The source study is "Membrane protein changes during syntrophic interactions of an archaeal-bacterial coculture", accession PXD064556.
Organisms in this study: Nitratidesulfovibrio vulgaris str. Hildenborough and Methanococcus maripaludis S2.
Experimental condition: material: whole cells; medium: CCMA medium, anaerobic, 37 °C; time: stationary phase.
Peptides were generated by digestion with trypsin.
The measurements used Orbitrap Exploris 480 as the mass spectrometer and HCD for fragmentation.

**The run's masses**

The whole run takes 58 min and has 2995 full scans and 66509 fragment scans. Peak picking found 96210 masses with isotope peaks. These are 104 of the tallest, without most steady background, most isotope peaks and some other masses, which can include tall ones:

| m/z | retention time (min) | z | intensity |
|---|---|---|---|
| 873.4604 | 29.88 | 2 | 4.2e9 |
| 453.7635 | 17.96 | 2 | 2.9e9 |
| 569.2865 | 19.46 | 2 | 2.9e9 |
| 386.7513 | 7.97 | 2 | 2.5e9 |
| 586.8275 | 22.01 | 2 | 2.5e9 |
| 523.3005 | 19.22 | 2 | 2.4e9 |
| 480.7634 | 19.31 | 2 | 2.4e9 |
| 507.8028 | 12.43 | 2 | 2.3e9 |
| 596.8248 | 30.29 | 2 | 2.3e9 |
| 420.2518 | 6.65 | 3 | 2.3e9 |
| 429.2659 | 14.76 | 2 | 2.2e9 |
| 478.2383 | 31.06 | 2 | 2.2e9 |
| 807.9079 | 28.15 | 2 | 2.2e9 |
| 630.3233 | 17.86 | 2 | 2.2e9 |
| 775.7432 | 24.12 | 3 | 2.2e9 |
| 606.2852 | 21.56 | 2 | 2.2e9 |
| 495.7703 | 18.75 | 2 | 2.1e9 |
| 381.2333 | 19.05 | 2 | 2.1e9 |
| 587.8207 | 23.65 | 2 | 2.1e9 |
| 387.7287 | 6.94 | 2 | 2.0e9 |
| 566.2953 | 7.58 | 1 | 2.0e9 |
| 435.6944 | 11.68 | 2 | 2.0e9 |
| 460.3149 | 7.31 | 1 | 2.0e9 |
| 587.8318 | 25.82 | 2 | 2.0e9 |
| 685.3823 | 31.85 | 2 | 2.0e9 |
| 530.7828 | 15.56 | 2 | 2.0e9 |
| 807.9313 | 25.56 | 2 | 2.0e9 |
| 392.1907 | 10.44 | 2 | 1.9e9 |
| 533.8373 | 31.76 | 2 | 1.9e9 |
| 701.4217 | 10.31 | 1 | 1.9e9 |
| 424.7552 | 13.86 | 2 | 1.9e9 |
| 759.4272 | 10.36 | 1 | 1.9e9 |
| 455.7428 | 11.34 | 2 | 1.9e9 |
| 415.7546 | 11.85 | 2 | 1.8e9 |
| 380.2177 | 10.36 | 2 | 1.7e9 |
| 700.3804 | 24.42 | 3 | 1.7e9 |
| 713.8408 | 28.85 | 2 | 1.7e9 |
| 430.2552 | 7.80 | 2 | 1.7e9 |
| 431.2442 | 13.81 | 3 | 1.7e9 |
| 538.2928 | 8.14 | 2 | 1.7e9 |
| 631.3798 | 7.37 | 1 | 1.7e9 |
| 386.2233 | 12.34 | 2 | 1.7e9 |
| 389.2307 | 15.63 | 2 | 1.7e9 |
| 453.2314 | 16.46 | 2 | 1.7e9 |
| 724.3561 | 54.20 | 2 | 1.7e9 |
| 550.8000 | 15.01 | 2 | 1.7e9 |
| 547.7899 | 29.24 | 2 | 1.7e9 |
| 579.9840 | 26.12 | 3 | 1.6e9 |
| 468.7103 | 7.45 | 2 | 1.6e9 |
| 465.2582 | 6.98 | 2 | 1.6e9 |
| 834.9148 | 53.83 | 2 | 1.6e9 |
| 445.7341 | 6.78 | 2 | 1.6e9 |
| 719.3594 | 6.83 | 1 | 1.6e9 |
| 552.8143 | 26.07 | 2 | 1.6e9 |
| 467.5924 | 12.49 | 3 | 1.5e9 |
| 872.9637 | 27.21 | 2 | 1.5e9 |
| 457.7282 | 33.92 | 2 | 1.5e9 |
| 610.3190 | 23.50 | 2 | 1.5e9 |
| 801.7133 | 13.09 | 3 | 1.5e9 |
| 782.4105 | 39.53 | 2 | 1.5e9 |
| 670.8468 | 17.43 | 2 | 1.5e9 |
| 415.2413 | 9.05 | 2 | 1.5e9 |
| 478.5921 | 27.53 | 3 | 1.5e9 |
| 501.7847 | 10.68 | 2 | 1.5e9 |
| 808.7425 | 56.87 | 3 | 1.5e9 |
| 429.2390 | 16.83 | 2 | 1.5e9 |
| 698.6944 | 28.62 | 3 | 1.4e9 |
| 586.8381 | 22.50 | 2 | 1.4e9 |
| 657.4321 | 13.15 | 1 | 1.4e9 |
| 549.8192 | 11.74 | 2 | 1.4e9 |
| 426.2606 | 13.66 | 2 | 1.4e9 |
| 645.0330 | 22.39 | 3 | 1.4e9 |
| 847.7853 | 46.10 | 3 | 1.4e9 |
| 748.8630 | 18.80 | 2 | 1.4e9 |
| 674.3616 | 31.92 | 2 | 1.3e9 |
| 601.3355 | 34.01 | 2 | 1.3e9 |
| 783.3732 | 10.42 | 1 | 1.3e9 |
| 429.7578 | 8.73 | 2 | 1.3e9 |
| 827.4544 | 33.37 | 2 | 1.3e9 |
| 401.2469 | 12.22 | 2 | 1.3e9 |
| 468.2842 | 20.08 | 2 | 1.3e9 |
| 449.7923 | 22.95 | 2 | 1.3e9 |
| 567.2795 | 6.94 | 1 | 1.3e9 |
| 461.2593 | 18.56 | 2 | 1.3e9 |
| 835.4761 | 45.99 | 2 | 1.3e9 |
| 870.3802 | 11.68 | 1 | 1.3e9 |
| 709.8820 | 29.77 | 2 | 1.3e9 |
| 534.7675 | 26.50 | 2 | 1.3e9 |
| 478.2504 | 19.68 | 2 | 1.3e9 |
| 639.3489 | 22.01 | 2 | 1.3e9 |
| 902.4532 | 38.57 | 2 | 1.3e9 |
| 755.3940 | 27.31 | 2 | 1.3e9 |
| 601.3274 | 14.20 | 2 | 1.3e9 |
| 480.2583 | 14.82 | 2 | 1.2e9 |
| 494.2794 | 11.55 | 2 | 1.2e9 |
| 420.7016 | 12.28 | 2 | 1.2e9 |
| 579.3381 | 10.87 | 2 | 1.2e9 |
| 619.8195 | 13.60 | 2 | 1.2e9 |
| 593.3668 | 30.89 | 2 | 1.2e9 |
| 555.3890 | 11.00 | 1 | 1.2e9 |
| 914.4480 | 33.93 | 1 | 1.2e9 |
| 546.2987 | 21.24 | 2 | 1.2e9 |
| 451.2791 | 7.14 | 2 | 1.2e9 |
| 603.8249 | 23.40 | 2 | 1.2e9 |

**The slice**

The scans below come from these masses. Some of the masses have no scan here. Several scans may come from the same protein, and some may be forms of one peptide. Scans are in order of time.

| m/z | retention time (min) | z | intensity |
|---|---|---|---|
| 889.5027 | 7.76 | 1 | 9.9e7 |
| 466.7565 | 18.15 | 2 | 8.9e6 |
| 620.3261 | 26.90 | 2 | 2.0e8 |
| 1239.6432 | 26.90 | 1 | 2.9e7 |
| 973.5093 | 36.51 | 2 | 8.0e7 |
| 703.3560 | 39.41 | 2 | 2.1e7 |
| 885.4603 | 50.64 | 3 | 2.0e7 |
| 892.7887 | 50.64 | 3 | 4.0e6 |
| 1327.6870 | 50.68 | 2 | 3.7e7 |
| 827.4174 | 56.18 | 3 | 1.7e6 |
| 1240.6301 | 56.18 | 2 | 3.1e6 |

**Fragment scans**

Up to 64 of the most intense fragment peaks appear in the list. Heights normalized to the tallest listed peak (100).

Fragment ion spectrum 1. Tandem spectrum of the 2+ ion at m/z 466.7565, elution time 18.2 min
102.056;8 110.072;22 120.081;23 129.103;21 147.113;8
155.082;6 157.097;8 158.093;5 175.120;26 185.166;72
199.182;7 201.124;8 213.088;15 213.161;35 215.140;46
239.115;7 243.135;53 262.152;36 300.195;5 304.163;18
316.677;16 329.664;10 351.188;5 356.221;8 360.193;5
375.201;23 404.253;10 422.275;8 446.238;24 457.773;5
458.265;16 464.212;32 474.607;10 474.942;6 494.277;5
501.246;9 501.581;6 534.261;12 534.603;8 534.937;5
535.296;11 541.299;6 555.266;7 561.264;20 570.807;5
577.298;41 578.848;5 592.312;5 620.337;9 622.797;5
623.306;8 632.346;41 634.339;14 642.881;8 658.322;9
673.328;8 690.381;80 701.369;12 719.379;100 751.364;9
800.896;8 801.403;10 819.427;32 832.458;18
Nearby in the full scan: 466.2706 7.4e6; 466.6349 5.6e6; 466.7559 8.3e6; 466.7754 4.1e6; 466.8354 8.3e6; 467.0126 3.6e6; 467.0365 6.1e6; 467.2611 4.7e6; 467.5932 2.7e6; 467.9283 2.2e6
Fragment assignments: 175.12 [y1 +R], 262.15 [y2 +S], 464.21 [y4 +SD], 577.30 [y5 +I], 690.38 [y6 +I], 819.43 [y7 +E], 243.14 [b2 +IE], 356.22 [b3 +I], 158.09 [y1-NH3], 215.14 [a2], 102.06 [immonium E]
Peptide: IEIISDSR
Estimated confidence: 99%
Source protein: Thiazole synthase (thiG, Q72AA3, Nitratidesulfovibrio vulgaris)
Another precursor seems to contribute: VGVTHVELHTGHFADAPDAAER, charge 5, m/z 466.63; its peaks: 157.10 [b2], 304.16 [y2], 375.20 [y3], 446.24 [y4], 494.28 [b5], 561.26 [y5], 658.32 [y6]

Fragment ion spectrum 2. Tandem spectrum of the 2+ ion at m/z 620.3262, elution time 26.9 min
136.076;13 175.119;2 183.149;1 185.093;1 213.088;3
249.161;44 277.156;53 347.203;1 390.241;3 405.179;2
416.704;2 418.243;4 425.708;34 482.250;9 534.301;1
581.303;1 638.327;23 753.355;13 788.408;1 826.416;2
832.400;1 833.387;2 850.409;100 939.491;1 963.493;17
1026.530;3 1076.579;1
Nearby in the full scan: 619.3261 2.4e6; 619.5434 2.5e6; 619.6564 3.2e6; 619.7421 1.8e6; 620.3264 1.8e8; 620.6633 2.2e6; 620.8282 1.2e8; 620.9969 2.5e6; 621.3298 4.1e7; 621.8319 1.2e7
Fragment assignments: 175.12 [y1 +R], 347.20 [y3 +TA], 418.24 [y4 +A], 581.30 [y5 +Y], 638.33 [y6 +G], 753.36 [y7 +D], 850.41 [y8 +P], 425.71 [y8++], 963.49 [y9 +L], 482.25 [y9++], 1076.58 [y10 +L], 277.16 [b2 +YL], 390.24 [b3 +L], 832.40 [y8-H2O], 833.39 [y8-NH3], 416.70 [y8-H2O++], 249.16 [a2], 185.09 [internal-PD-CO], 213.09 [internal-PD], 136.08 [immonium Y]
Peptide: YLLPDGYATAR
Estimated confidence: 99%
Source protein: Thiazole synthase (thiG, Q72AA3, Nitratidesulfovibrio vulgaris)

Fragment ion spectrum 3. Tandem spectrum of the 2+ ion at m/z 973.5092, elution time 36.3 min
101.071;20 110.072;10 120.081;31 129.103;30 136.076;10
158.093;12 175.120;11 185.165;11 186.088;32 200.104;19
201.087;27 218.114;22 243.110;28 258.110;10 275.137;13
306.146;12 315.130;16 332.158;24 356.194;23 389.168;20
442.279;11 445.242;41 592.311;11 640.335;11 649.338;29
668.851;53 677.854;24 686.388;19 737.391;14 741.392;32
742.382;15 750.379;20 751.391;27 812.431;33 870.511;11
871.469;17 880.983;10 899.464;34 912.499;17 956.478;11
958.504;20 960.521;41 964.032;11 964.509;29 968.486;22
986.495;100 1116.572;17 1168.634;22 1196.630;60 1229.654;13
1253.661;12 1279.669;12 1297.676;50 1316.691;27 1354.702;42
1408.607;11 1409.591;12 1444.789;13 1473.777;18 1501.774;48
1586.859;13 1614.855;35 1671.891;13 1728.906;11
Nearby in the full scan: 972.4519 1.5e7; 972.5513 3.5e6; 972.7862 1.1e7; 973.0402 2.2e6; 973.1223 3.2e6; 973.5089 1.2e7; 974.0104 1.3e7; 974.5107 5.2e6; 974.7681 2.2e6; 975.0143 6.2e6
Fragment assignments: 218.11 [y2 +QA], 275.14 [y3 +G], 332.16 [y4 +G], 445.24 [y5 +L], 592.31 [y6 +F], 649.34 [y7 +G], 750.38 [y8 +T], 960.52 [y10 +PL], 741.39 [b7], 812.43 [b8 +A], 899.46 [b9 +S], 986.50 [b10 +S], 1196.63 [b12 +PL], 1297.68 [b13 +T], 1354.70 [b14 +G], 677.85 [b14++], 1501.77 [b15 +F], 751.39 [b15++], 1614.86 [b16 +L], 1671.89 [b17 +G], 1728.91 [b18 +G], 200.10 [y2-H2O], 201.09 [y2-NH3], 258.11 [y3-NH3], 315.13 [y4-NH3], 1116.57 [y12-H2O], 968.49 [b10-H2O], 1279.67 [b13-H2O], 640.34 [b13-H2O++], 668.85 [b14-H2O++], 742.38 [b15-H2O++], 185.17 [a2], 871.47 [a9], 958.50 [a10], 1168.63 [a12], 1473.78 [a15], 1586.86 [a16], 964.51 [prec-H2O++], 158.09 [internal-GQ-CO], 186.09 [internal-GQ], 243.11 [internal-GGQ], 306.15 [internal-TGF], 356.19 [internal-LGGQ], 101.07 [immonium Q], 120.08 [immonium F]
Peptide: VLDGRAEASSPLTGFLGGQA
Estimated confidence: 99%
Source protein: Thiazole synthase (thiG, Q72AA3, Nitratidesulfovibrio vulgaris)

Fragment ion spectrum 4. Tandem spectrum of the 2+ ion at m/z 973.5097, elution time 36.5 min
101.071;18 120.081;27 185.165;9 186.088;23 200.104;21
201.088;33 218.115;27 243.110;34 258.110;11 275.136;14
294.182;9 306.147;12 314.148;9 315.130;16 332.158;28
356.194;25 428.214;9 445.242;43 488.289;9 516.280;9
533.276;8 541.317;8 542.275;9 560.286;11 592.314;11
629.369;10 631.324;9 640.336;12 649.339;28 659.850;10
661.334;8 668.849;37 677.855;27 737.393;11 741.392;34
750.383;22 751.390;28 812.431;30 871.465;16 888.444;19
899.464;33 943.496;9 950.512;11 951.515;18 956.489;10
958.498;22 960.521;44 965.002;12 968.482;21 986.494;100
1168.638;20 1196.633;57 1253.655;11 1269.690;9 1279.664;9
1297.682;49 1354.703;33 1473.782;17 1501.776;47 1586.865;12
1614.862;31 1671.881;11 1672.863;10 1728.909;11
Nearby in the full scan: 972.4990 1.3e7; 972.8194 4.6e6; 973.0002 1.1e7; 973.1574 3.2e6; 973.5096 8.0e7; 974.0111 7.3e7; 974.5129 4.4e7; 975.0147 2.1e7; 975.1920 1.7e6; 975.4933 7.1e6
Same precursor as scan 3 and at about the same time. Shared peaks include that scan's y2, y3, y4, y5, y6, y7, y8 and y10.
Fragment assignments: 218.12 [y2 +QA], 275.14 [y3 +G], 332.16 [y4 +G], 445.24 [y5 +L], 592.31 [y6 +F], 649.34 [y7 +G], 750.38 [y8 +T], 960.52 [y10 +PL], 541.32 [b5], 741.39 [b7 +AE], 812.43 [b8 +A], 899.46 [b9 +S], 986.49 [b10 +S], 542.28 [b11++ +P], 1196.63 [b12 +L], 1297.68 [b13 +T], 1354.70 [b14 +G], 677.86 [b14++], 1501.78 [b15 +F], 751.39 [b15++], 1614.86 [b16 +L], 1671.88 [b17 +G], 1728.91 [b18 +G], 200.10 [y2-H2O], 201.09 [y2-NH3], 258.11 [y3-NH3], 314.15 [y4-H2O], 315.13 [y4-NH3], 428.21 [y5-NH3], 943.50 [y10-NH3], 968.48 [b10-H2O], 533.28 [b11-H2O++], 1279.66 [b13-H2O], 640.34 [b13-H2O++], 668.85 [b14-H2O++], 185.17 [a2], 871.47 [a9], 958.50 [a10], 1168.64 [a12], 1269.69 [a13], 1473.78 [a15], 1586.87 [a16], 965.00 [prec-NH3++], 186.09 [internal-GQ], 243.11 [internal-GGQ], 306.15 [internal-TGF], 356.19 [internal-LGGQ], 516.28 [internal-PLTGF], 629.37 [internal-PLTGFL], 101.07 [immonium Q], 120.08 [immonium F]
Peptide: VLDGRAEASSPLTGFLGGQA
Estimated confidence: 99%
Source protein: Thiazole synthase (thiG, Q72AA3, Nitratidesulfovibrio vulgaris)

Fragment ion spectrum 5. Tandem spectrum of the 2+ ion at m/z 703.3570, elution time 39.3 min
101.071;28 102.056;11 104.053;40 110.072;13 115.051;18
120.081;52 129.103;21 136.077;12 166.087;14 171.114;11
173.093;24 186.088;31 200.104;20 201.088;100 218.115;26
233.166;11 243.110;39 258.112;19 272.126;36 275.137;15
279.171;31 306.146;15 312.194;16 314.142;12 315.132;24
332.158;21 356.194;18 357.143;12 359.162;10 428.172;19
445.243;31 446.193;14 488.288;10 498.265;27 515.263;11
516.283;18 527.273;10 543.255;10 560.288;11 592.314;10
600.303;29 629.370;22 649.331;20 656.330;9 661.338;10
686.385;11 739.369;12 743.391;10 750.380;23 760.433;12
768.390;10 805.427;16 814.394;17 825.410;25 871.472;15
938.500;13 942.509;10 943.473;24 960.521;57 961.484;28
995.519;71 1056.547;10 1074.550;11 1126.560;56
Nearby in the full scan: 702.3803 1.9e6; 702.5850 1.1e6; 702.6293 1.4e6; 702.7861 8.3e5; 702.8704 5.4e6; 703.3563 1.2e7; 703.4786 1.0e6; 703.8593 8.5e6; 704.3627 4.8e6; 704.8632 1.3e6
Against scan 3, the neutral mass is about 540.30 Da lighter. Shared peaks include scan 3's y2, y3, y4, y5, y6, y7, y8 and y10. Shifted by that mass: scan 3's b7 to 201.09 (b2 here), b8 to 272.13 (b3 here), b9 to 359.16 (b4 here), b10 to 446.19 (b5 here), b12 to 656.33 (b7 here).
Fragment assignments: 218.12 [y2 +QA], 275.14 [y3 +G], 332.16 [y4 +G], 445.24 [y5 +L], 592.31 [y6 +F], 649.33 [y7 +G], 750.38 [y8 +T], 960.52 [y10 +PL], 201.09 [b2 +AE], 272.13 [b3 +A], 359.16 [b4 +S], 446.19 [b5 +S], 656.33 [b7 +PL], 814.39 [b9 +TG], 1074.55 [b11 +FL], 200.10 [y2-H2O], 258.11 [y3-NH3], 315.13 [y4-NH3], 942.51 [y10-H2O], 739.37 [b8-H2O], 1056.55 [b11-H2O], 173.09 [a2], 115.05 [internal-GG], 171.11 [internal-LG], 186.09 [internal-GQ], 243.11 [internal-GGQ], 306.15 [internal-TGF], 312.19 [internal-PLT], 356.19 [internal-LGGQ], 516.28 [internal-PLTGF], 629.37 [internal-PLTGFL], 101.07 [immonium Q], 102.06 [immonium E], 120.08 [immonium F]
Peptide: AEASSPLTGFLGGQA
Estimated confidence: 99%
Source protein: Thiazole synthase (thiG, Q72AA3, Nitratidesulfovibrio vulgaris)

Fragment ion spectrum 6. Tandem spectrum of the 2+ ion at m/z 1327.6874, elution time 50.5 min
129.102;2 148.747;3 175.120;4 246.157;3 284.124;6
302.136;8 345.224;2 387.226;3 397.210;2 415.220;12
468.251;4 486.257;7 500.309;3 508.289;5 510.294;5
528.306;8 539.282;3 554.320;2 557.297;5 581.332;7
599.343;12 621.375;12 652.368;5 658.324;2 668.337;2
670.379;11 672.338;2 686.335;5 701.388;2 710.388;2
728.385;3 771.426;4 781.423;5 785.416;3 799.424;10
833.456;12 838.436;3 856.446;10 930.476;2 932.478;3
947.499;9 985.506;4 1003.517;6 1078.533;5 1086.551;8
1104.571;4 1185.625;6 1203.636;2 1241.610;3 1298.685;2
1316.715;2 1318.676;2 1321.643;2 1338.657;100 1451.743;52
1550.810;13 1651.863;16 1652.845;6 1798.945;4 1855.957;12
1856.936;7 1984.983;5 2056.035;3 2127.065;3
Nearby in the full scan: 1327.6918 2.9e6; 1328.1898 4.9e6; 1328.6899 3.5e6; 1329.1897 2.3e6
Fragment assignments: 175.12 [y1 +R], 246.16 [y2 +A], 345.22 [y3 +V], 508.29 [y4 +Y], 621.38 [y5 +L], 833.46 [y7 +PD], 947.50 [y8 +N], 1078.53 [y9 +M], 1241.61 [y10 +Y], 1338.66 [y11 +P], 1451.74 [y12 +L], 1550.81 [y13 +V], 1651.86 [y14 +T], 1798.95 [y15 +F], 1855.96 [y16 +G], 1984.98 [y17 +E], 2056.04 [y18 +A], 2127.07 [y19 +A], 302.14 [b3 +ATE], 415.22 [b4 +I], 528.31 [b5 +L], 599.34 [b6 +A], 670.38 [b7 +A], 799.42 [b8 +E], 856.45 [b9 +G], 1003.52 [b10 +F], 1104.57 [b11 +T], 1203.64 [b12 +V], 1316.72 [b13 +L], 930.48 [y8-NH3], 1321.64 [y11-NH3], 284.12 [b3-H2O], 397.21 [b4-H2O], 510.29 [b5-H2O], 581.33 [b6-H2O], 652.37 [b7-H2O], 781.42 [b8-H2O], 838.44 [b9-H2O], 985.51 [b10-H2O], 1086.55 [b11-H2O], 1185.63 [b12-H2O], 387.23 [a4], 500.31 [a5], 771.43 [a8], 1318.68 [prec-H2O++]
Peptide: ATEILAAEGFTVLPYMNPDLYVAR
Estimated confidence: 99%
Source protein: Thiazole synthase (thiG, Q72AA3, Nitratidesulfovibrio vulgaris)

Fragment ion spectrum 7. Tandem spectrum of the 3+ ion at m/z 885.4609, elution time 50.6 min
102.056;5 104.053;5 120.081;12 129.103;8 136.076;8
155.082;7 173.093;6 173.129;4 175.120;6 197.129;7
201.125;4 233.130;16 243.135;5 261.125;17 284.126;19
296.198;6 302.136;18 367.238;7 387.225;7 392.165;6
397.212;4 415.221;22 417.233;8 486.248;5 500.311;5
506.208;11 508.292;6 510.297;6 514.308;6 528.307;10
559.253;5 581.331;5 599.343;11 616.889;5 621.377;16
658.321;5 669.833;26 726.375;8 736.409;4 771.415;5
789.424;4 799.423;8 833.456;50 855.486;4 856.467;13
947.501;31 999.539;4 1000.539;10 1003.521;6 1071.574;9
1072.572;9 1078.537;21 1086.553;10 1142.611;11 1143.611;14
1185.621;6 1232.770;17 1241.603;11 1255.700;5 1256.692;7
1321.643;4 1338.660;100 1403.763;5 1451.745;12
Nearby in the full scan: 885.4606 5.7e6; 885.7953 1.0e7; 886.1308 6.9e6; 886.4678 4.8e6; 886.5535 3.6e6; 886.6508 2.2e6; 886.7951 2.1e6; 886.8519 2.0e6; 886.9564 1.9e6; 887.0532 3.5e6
The same neutral mass as scan 6, in a different charge state and at about the same time. Shared peaks include that scan's y4, y5, y7, y8, y9, y10, y11 and y12.
Fragment assignments: 175.12 [y1 +R], 508.29 [y4 +YVA], 621.38 [y5 +L], 736.41 [y6 +D], 833.46 [y7 +P], 417.23 [y7++], 947.50 [y8 +N], 1078.54 [y9 +M], 1241.60 [y10 +Y], 1338.66 [y11 +P], 669.83 [y11++], 1451.75 [y12 +L], 726.38 [y12++], 173.09 [b2 +AT], 302.14 [b3 +E], 415.22 [b4 +I], 528.31 [b5 +L], 599.34 [b6 +A], 799.42 [b8 +AE], 1003.52 [b10 +GF], 1321.64 [y11-NH3], 155.08 [b2-H2O], 284.13 [b3-H2O], 397.21 [b4-H2O], 510.30 [b5-H2O], 581.33 [b6-H2O], 1086.55 [b11-H2O], 1185.62 [b12-H2O], 387.23 [a4], 500.31 [a5], 173.13 [internal-TV-CO], 201.13 [internal-TV], 233.13 [internal-PY-CO], 243.14 [internal-EI], 261.13 [internal-PY], 392.17 [internal-PYM], 506.21 [internal-PYMN], 102.06 [immonium E], 104.05 [immonium M], 120.08 [immonium F], 136.08 [immonium Y]
Peptide: ATEILAAEGFTVLPYMNPDLYVAR
Estimated confidence: 99%
Source protein: Thiazole synthase (thiG, Q72AA3, Nitratidesulfovibrio vulgaris)

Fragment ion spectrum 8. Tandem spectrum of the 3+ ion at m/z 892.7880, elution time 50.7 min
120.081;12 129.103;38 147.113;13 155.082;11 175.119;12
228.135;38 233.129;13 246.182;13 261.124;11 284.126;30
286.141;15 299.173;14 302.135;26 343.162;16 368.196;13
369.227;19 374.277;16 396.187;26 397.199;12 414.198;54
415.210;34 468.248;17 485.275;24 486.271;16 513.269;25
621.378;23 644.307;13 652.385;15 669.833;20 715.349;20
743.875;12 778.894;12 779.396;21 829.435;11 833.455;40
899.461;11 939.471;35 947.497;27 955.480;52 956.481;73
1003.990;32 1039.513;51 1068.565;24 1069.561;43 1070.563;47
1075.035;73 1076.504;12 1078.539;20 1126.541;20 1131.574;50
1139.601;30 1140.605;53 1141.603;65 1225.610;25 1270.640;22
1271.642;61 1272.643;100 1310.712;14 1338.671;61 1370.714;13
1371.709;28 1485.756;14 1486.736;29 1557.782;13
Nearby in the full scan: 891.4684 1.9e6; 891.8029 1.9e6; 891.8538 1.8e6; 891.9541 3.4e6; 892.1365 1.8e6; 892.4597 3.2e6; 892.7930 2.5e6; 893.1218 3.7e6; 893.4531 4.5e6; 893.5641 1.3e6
Compared with scan 7, the neutral mass is about 21.98 Da heavier. The peaks in common include that scan's b3, y1, y5, y7, y8, y9 and y11++.
Fragment assignments: 175.12 [y1 +R], 621.38 [y5], 833.46 [y7 +PD], 947.50 [y8 +N], 1078.54 [y9 +M], 669.83 [y11++ +PY], 1003.99 [y17++], 1039.51 [y18++ +A], 1075.04 [y19++ +A], 1131.57 [y20++ +L], 302.14 [b3 +ATE], 1126.54 [b11], 1225.61 [b12 +V], 155.08 [b2-H2O], 284.13 [b3-H2O], 1338.67 [prec++], 120.08 [immonium F]
Peptide: ATEILAAEGFTVLPYMNPDLYVAR with a sodium ion in place of a proton (+21.982 Da); the site is not settled
Estimated confidence: 90%
Source protein: Thiazole synthase (thiG, Q72AA3, Nitratidesulfovibrio vulgaris)

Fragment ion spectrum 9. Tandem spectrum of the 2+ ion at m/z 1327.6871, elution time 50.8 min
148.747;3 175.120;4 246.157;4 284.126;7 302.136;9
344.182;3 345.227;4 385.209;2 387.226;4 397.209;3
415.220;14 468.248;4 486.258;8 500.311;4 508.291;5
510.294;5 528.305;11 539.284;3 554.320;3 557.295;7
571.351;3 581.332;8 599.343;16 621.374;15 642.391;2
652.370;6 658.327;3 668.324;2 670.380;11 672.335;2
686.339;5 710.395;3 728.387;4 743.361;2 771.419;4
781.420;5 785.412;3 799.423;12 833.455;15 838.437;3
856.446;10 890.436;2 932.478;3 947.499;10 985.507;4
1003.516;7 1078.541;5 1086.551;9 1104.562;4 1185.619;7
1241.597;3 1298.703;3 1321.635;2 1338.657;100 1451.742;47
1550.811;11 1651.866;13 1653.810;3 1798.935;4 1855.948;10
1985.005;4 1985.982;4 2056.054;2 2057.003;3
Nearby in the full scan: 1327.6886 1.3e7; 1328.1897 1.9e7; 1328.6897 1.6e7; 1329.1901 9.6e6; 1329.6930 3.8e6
The same precursor as scan 6 and at about the same time. Shared peaks include that scan's y10, y11, y12, y13, y14, y15, y16 and y17.
Fragment assignments: 175.12 [y1 +R], 246.16 [y2 +A], 345.23 [y3 +V], 508.29 [y4 +Y], 621.37 [y5 +L], 833.46 [y7 +PD], 947.50 [y8 +N], 1078.54 [y9 +M], 1241.60 [y10 +Y], 1338.66 [y11 +P], 1451.74 [y12 +L], 1550.81 [y13 +V], 1651.87 [y14 +T], 1798.94 [y15 +F], 1855.95 [y16 +G], 1985.01 [y17 +E], 302.14 [b3 +ATE], 415.22 [b4 +I], 528.31 [b5 +L], 599.34 [b6 +A], 670.38 [b7 +A], 799.42 [b8 +E], 856.45 [b9 +G], 1003.52 [b10 +F], 1104.56 [b11 +T], 1321.64 [y11-NH3], 284.13 [b3-H2O], 397.21 [b4-H2O], 510.29 [b5-H2O], 581.33 [b6-H2O], 652.37 [b7-H2O], 781.42 [b8-H2O], 838.44 [b9-H2O], 985.51 [b10-H2O], 1086.55 [b11-H2O], 1185.62 [b12-H2O], 1298.70 [b13-H2O], 387.23 [a4], 500.31 [a5], 571.35 [a6], 344.18 [internal-TEI], 385.21 [internal-LAAE]
Peptide: ATEILAAEGFTVLPYMNPDLYVAR
Estimated confidence: 99%
Source protein: Thiazole synthase (thiG, Q72AA3, Nitratidesulfovibrio vulgaris)

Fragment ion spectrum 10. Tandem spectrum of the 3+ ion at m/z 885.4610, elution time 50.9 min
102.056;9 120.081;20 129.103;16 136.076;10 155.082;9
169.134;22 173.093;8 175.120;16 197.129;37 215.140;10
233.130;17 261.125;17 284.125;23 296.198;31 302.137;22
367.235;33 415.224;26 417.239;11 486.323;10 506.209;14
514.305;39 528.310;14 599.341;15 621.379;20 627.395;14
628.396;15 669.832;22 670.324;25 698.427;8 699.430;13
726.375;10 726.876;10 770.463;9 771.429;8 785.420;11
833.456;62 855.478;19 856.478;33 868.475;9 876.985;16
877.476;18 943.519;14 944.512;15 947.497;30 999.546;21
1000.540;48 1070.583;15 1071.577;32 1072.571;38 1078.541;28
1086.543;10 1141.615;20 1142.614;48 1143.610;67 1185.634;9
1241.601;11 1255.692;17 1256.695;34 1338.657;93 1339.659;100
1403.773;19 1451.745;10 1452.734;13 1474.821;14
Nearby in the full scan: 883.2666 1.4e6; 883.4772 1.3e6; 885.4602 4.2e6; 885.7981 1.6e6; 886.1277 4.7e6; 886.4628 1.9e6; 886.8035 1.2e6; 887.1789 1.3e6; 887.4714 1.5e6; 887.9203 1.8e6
The same precursor as scan 7 and at about the same time. Shared peaks include that scan's y7, y8, y9, y10, y11, y11++, y12 and y12++.
Fragment assignments: 175.12 [y1 +R], 621.38 [y5], 833.46 [y7 +PD], 947.50 [y8 +N], 1078.54 [y9 +M], 1241.60 [y10 +Y], 1338.66 [y11 +P], 669.83 [y11++], 1451.75 [y12 +L], 726.38 [y12++], 173.09 [b2 +AT], 302.14 [b3 +E], 415.22 [b4 +I], 528.31 [b5 +L], 599.34 [b6 +A], 155.08 [b2-H2O], 284.13 [b3-H2O], 1086.54 [b11-H2O], 506.21 [internal-PYMN], 102.06 [immonium E], 120.08 [immonium F], 136.08 [immonium Y], 726.88 [y12++ M+1], 1339.66 [y11 M+1]
Peptide: ATEILAAEGFTVLPYMNPDLYVAR
Estimated confidence: 99%
Source protein: Thiazole synthase (thiG, Q72AA3, Nitratidesulfovibrio vulgaris)

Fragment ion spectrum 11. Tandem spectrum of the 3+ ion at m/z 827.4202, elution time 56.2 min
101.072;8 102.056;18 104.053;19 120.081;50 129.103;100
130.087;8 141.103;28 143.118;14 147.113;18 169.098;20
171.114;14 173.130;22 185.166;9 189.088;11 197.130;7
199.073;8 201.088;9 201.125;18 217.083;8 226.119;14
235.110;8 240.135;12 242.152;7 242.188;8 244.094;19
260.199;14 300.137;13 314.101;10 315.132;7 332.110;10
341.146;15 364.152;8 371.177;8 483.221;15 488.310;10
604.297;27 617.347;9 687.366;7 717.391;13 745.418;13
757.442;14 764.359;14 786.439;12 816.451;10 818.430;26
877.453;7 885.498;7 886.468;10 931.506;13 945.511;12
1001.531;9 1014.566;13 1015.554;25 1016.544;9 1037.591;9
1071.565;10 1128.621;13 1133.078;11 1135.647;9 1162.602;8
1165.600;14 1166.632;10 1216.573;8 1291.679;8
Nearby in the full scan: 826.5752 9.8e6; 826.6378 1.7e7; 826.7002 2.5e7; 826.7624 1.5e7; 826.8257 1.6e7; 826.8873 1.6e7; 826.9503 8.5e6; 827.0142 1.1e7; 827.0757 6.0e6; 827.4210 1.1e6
Fragment assignments: 147.11 [y1 +K], 604.30 [y6], 818.43 [y8 +TL], 931.51 [y9 +L], 1001.53 [y19++], 217.08 [b2 +DT], 332.11 [b3 +D], 129.10 [y1-H2O], 130.09 [y1-NH3], 201.13 [y2-NH3], 199.07 [b2-H2O], 314.10 [b3-H2O], 189.09 [a2], 364.15 [internal-TDF], 102.06 [immonium E], 120.08 [immonium F]
Peptide: DTDFTEVASHLVSFLTLGEAEAK
Estimated confidence: 90%
Source protein: Uncharacterized protein (DVU_3089, Q726L7, Nitratidesulfovibrio vulgaris)

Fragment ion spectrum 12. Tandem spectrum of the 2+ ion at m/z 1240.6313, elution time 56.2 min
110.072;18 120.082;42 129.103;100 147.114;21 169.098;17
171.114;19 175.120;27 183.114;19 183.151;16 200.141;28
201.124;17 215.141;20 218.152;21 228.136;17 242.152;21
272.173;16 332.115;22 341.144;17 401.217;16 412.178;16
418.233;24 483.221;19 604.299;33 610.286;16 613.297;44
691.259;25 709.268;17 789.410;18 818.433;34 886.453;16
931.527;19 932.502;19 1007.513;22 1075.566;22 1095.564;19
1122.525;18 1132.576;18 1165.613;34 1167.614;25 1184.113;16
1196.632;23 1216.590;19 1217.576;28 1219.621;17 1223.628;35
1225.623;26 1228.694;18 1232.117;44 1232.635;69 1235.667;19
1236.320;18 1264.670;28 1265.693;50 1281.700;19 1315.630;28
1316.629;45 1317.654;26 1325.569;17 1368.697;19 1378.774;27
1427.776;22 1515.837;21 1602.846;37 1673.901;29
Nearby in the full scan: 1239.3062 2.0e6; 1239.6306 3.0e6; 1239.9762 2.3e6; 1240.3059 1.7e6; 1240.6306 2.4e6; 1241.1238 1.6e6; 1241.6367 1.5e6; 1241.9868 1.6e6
Same neutral mass as scan 11, at another charge and at about the same time. Shared peaks include that scan's b3, y1, y6, y8 and y9.
Fragment assignments: 147.11 [y1 +K], 218.15 [y2 +A], 418.23 [y4 +AE], 604.30 [y6 +GE], 818.43 [y8 +TL], 931.53 [y9 +L], 1165.61 [y11 +SF], 1264.67 [y12 +V], 1132.58 [y21++], 332.12 [b3 +DTD], 709.27 [b6 +FTE], 1315.63 [b12], 129.10 [y1-H2O], 200.14 [y2-H2O], 201.12 [y2-NH3], 691.26 [b6-H2O], 1232.12 [prec-NH3++], 110.07 [immonium H], 120.08 [immonium F]
Peptide: DTDFTEVASHLVSFLTLGEAEAK
Estimated confidence: 90%
Source protein: Uncharacterized protein (DVU_3089, Q726L7, Nitratidesulfovibrio vulgaris)

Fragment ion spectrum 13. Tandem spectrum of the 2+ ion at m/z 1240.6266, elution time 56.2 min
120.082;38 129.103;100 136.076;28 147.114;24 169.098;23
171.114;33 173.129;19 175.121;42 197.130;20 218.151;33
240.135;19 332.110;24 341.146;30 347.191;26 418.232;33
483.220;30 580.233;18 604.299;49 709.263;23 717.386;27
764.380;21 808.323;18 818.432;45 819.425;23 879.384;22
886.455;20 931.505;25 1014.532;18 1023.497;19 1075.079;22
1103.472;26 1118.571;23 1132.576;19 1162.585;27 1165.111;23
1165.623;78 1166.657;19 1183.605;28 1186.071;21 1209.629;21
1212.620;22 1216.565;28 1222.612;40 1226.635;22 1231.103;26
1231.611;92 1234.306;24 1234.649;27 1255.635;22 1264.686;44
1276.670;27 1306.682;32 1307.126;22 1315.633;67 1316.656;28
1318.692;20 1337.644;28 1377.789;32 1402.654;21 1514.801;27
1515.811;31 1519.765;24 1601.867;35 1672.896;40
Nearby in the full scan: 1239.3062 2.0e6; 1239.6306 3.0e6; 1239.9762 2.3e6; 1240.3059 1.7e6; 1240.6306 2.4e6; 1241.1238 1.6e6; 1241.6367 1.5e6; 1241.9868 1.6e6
The same neutral mass as scan 11, at another charge and at about the same time. Shared peaks include scan 11's b3, y1, y6, y8 and y9.
Fragment assignments: 147.11 [y1 +K], 218.15 [y2 +A], 347.19 [y3 +E], 418.23 [y4 +A], 604.30 [y6 +GE], 717.39 [y7 +L], 818.43 [y8 +T], 931.51 [y9 +L], 1165.62 [y11 +SF], 1264.69 [y12 +V], 1377.79 [y13 +L], 1514.80 [y14 +H], 1601.87 [y15 +S], 1672.90 [y16 +A], 1075.08 [y20++], 1132.58 [y21++ +D], 332.11 [b3 +DTD], 580.23 [b5 +FT], 709.26 [b6 +E], 808.32 [b7 +V], 879.38 [b8 +A], 1103.47 [b10 +SH], 1216.57 [b11 +L], 1315.63 [b12 +V], 1402.65 [b13 +S], 129.10 [y1-H2O], 1231.61 [prec-H2O++], 171.11 [internal-VA], 120.08 [immonium F], 1515.81 [y14 M+1]
Peptide: DTDFTEVASHLVSFLTLGEAEAK
Estimated confidence: 99%
Source protein: Uncharacterized protein (DVU_3089, Q726L7, Nitratidesulfovibrio vulgaris)

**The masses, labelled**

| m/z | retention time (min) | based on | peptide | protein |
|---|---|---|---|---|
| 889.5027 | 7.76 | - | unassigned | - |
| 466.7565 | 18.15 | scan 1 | IEIISDSR | thiG |
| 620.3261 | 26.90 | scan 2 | YLLPDGYATAR | thiG |
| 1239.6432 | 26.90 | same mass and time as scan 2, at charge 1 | YLLPDGYATAR | thiG |
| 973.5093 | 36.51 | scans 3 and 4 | VLDGRAEASSPLTGFLGGQA | thiG |
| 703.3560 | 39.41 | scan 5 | AEASSPLTGFLGGQA | thiG |
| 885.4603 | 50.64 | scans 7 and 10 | ATEILAAEGFTVLPYMNPDLYVAR | thiG |
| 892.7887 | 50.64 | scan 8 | ATEILAAEGFTVLPYMNPDLYVAR and a sodium ion in place of a proton (+21.982 Da), position not fixed by the fragments | thiG |
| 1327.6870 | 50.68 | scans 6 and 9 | ATEILAAEGFTVLPYMNPDLYVAR | thiG |
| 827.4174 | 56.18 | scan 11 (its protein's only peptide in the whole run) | DTDFTEVASHLVSFLTLGEAEAK | Uncharacterized protein (Q726L7) (rests on one peptide) |
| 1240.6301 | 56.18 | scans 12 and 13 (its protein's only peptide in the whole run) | DTDFTEVASHLVSFLTLGEAEAK | Uncharacterized protein (Q726L7) (rests on one peptide) |

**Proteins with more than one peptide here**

- Scans 1, 2, 3, 4, 5, 6, 7, 8, 9 and 10: 5 peptides of Thiazole synthase (thiG, Q72AA3, Nitratidesulfovibrio vulgaris). These scans cover residues 104-146 and 246-265 of its 265 residues.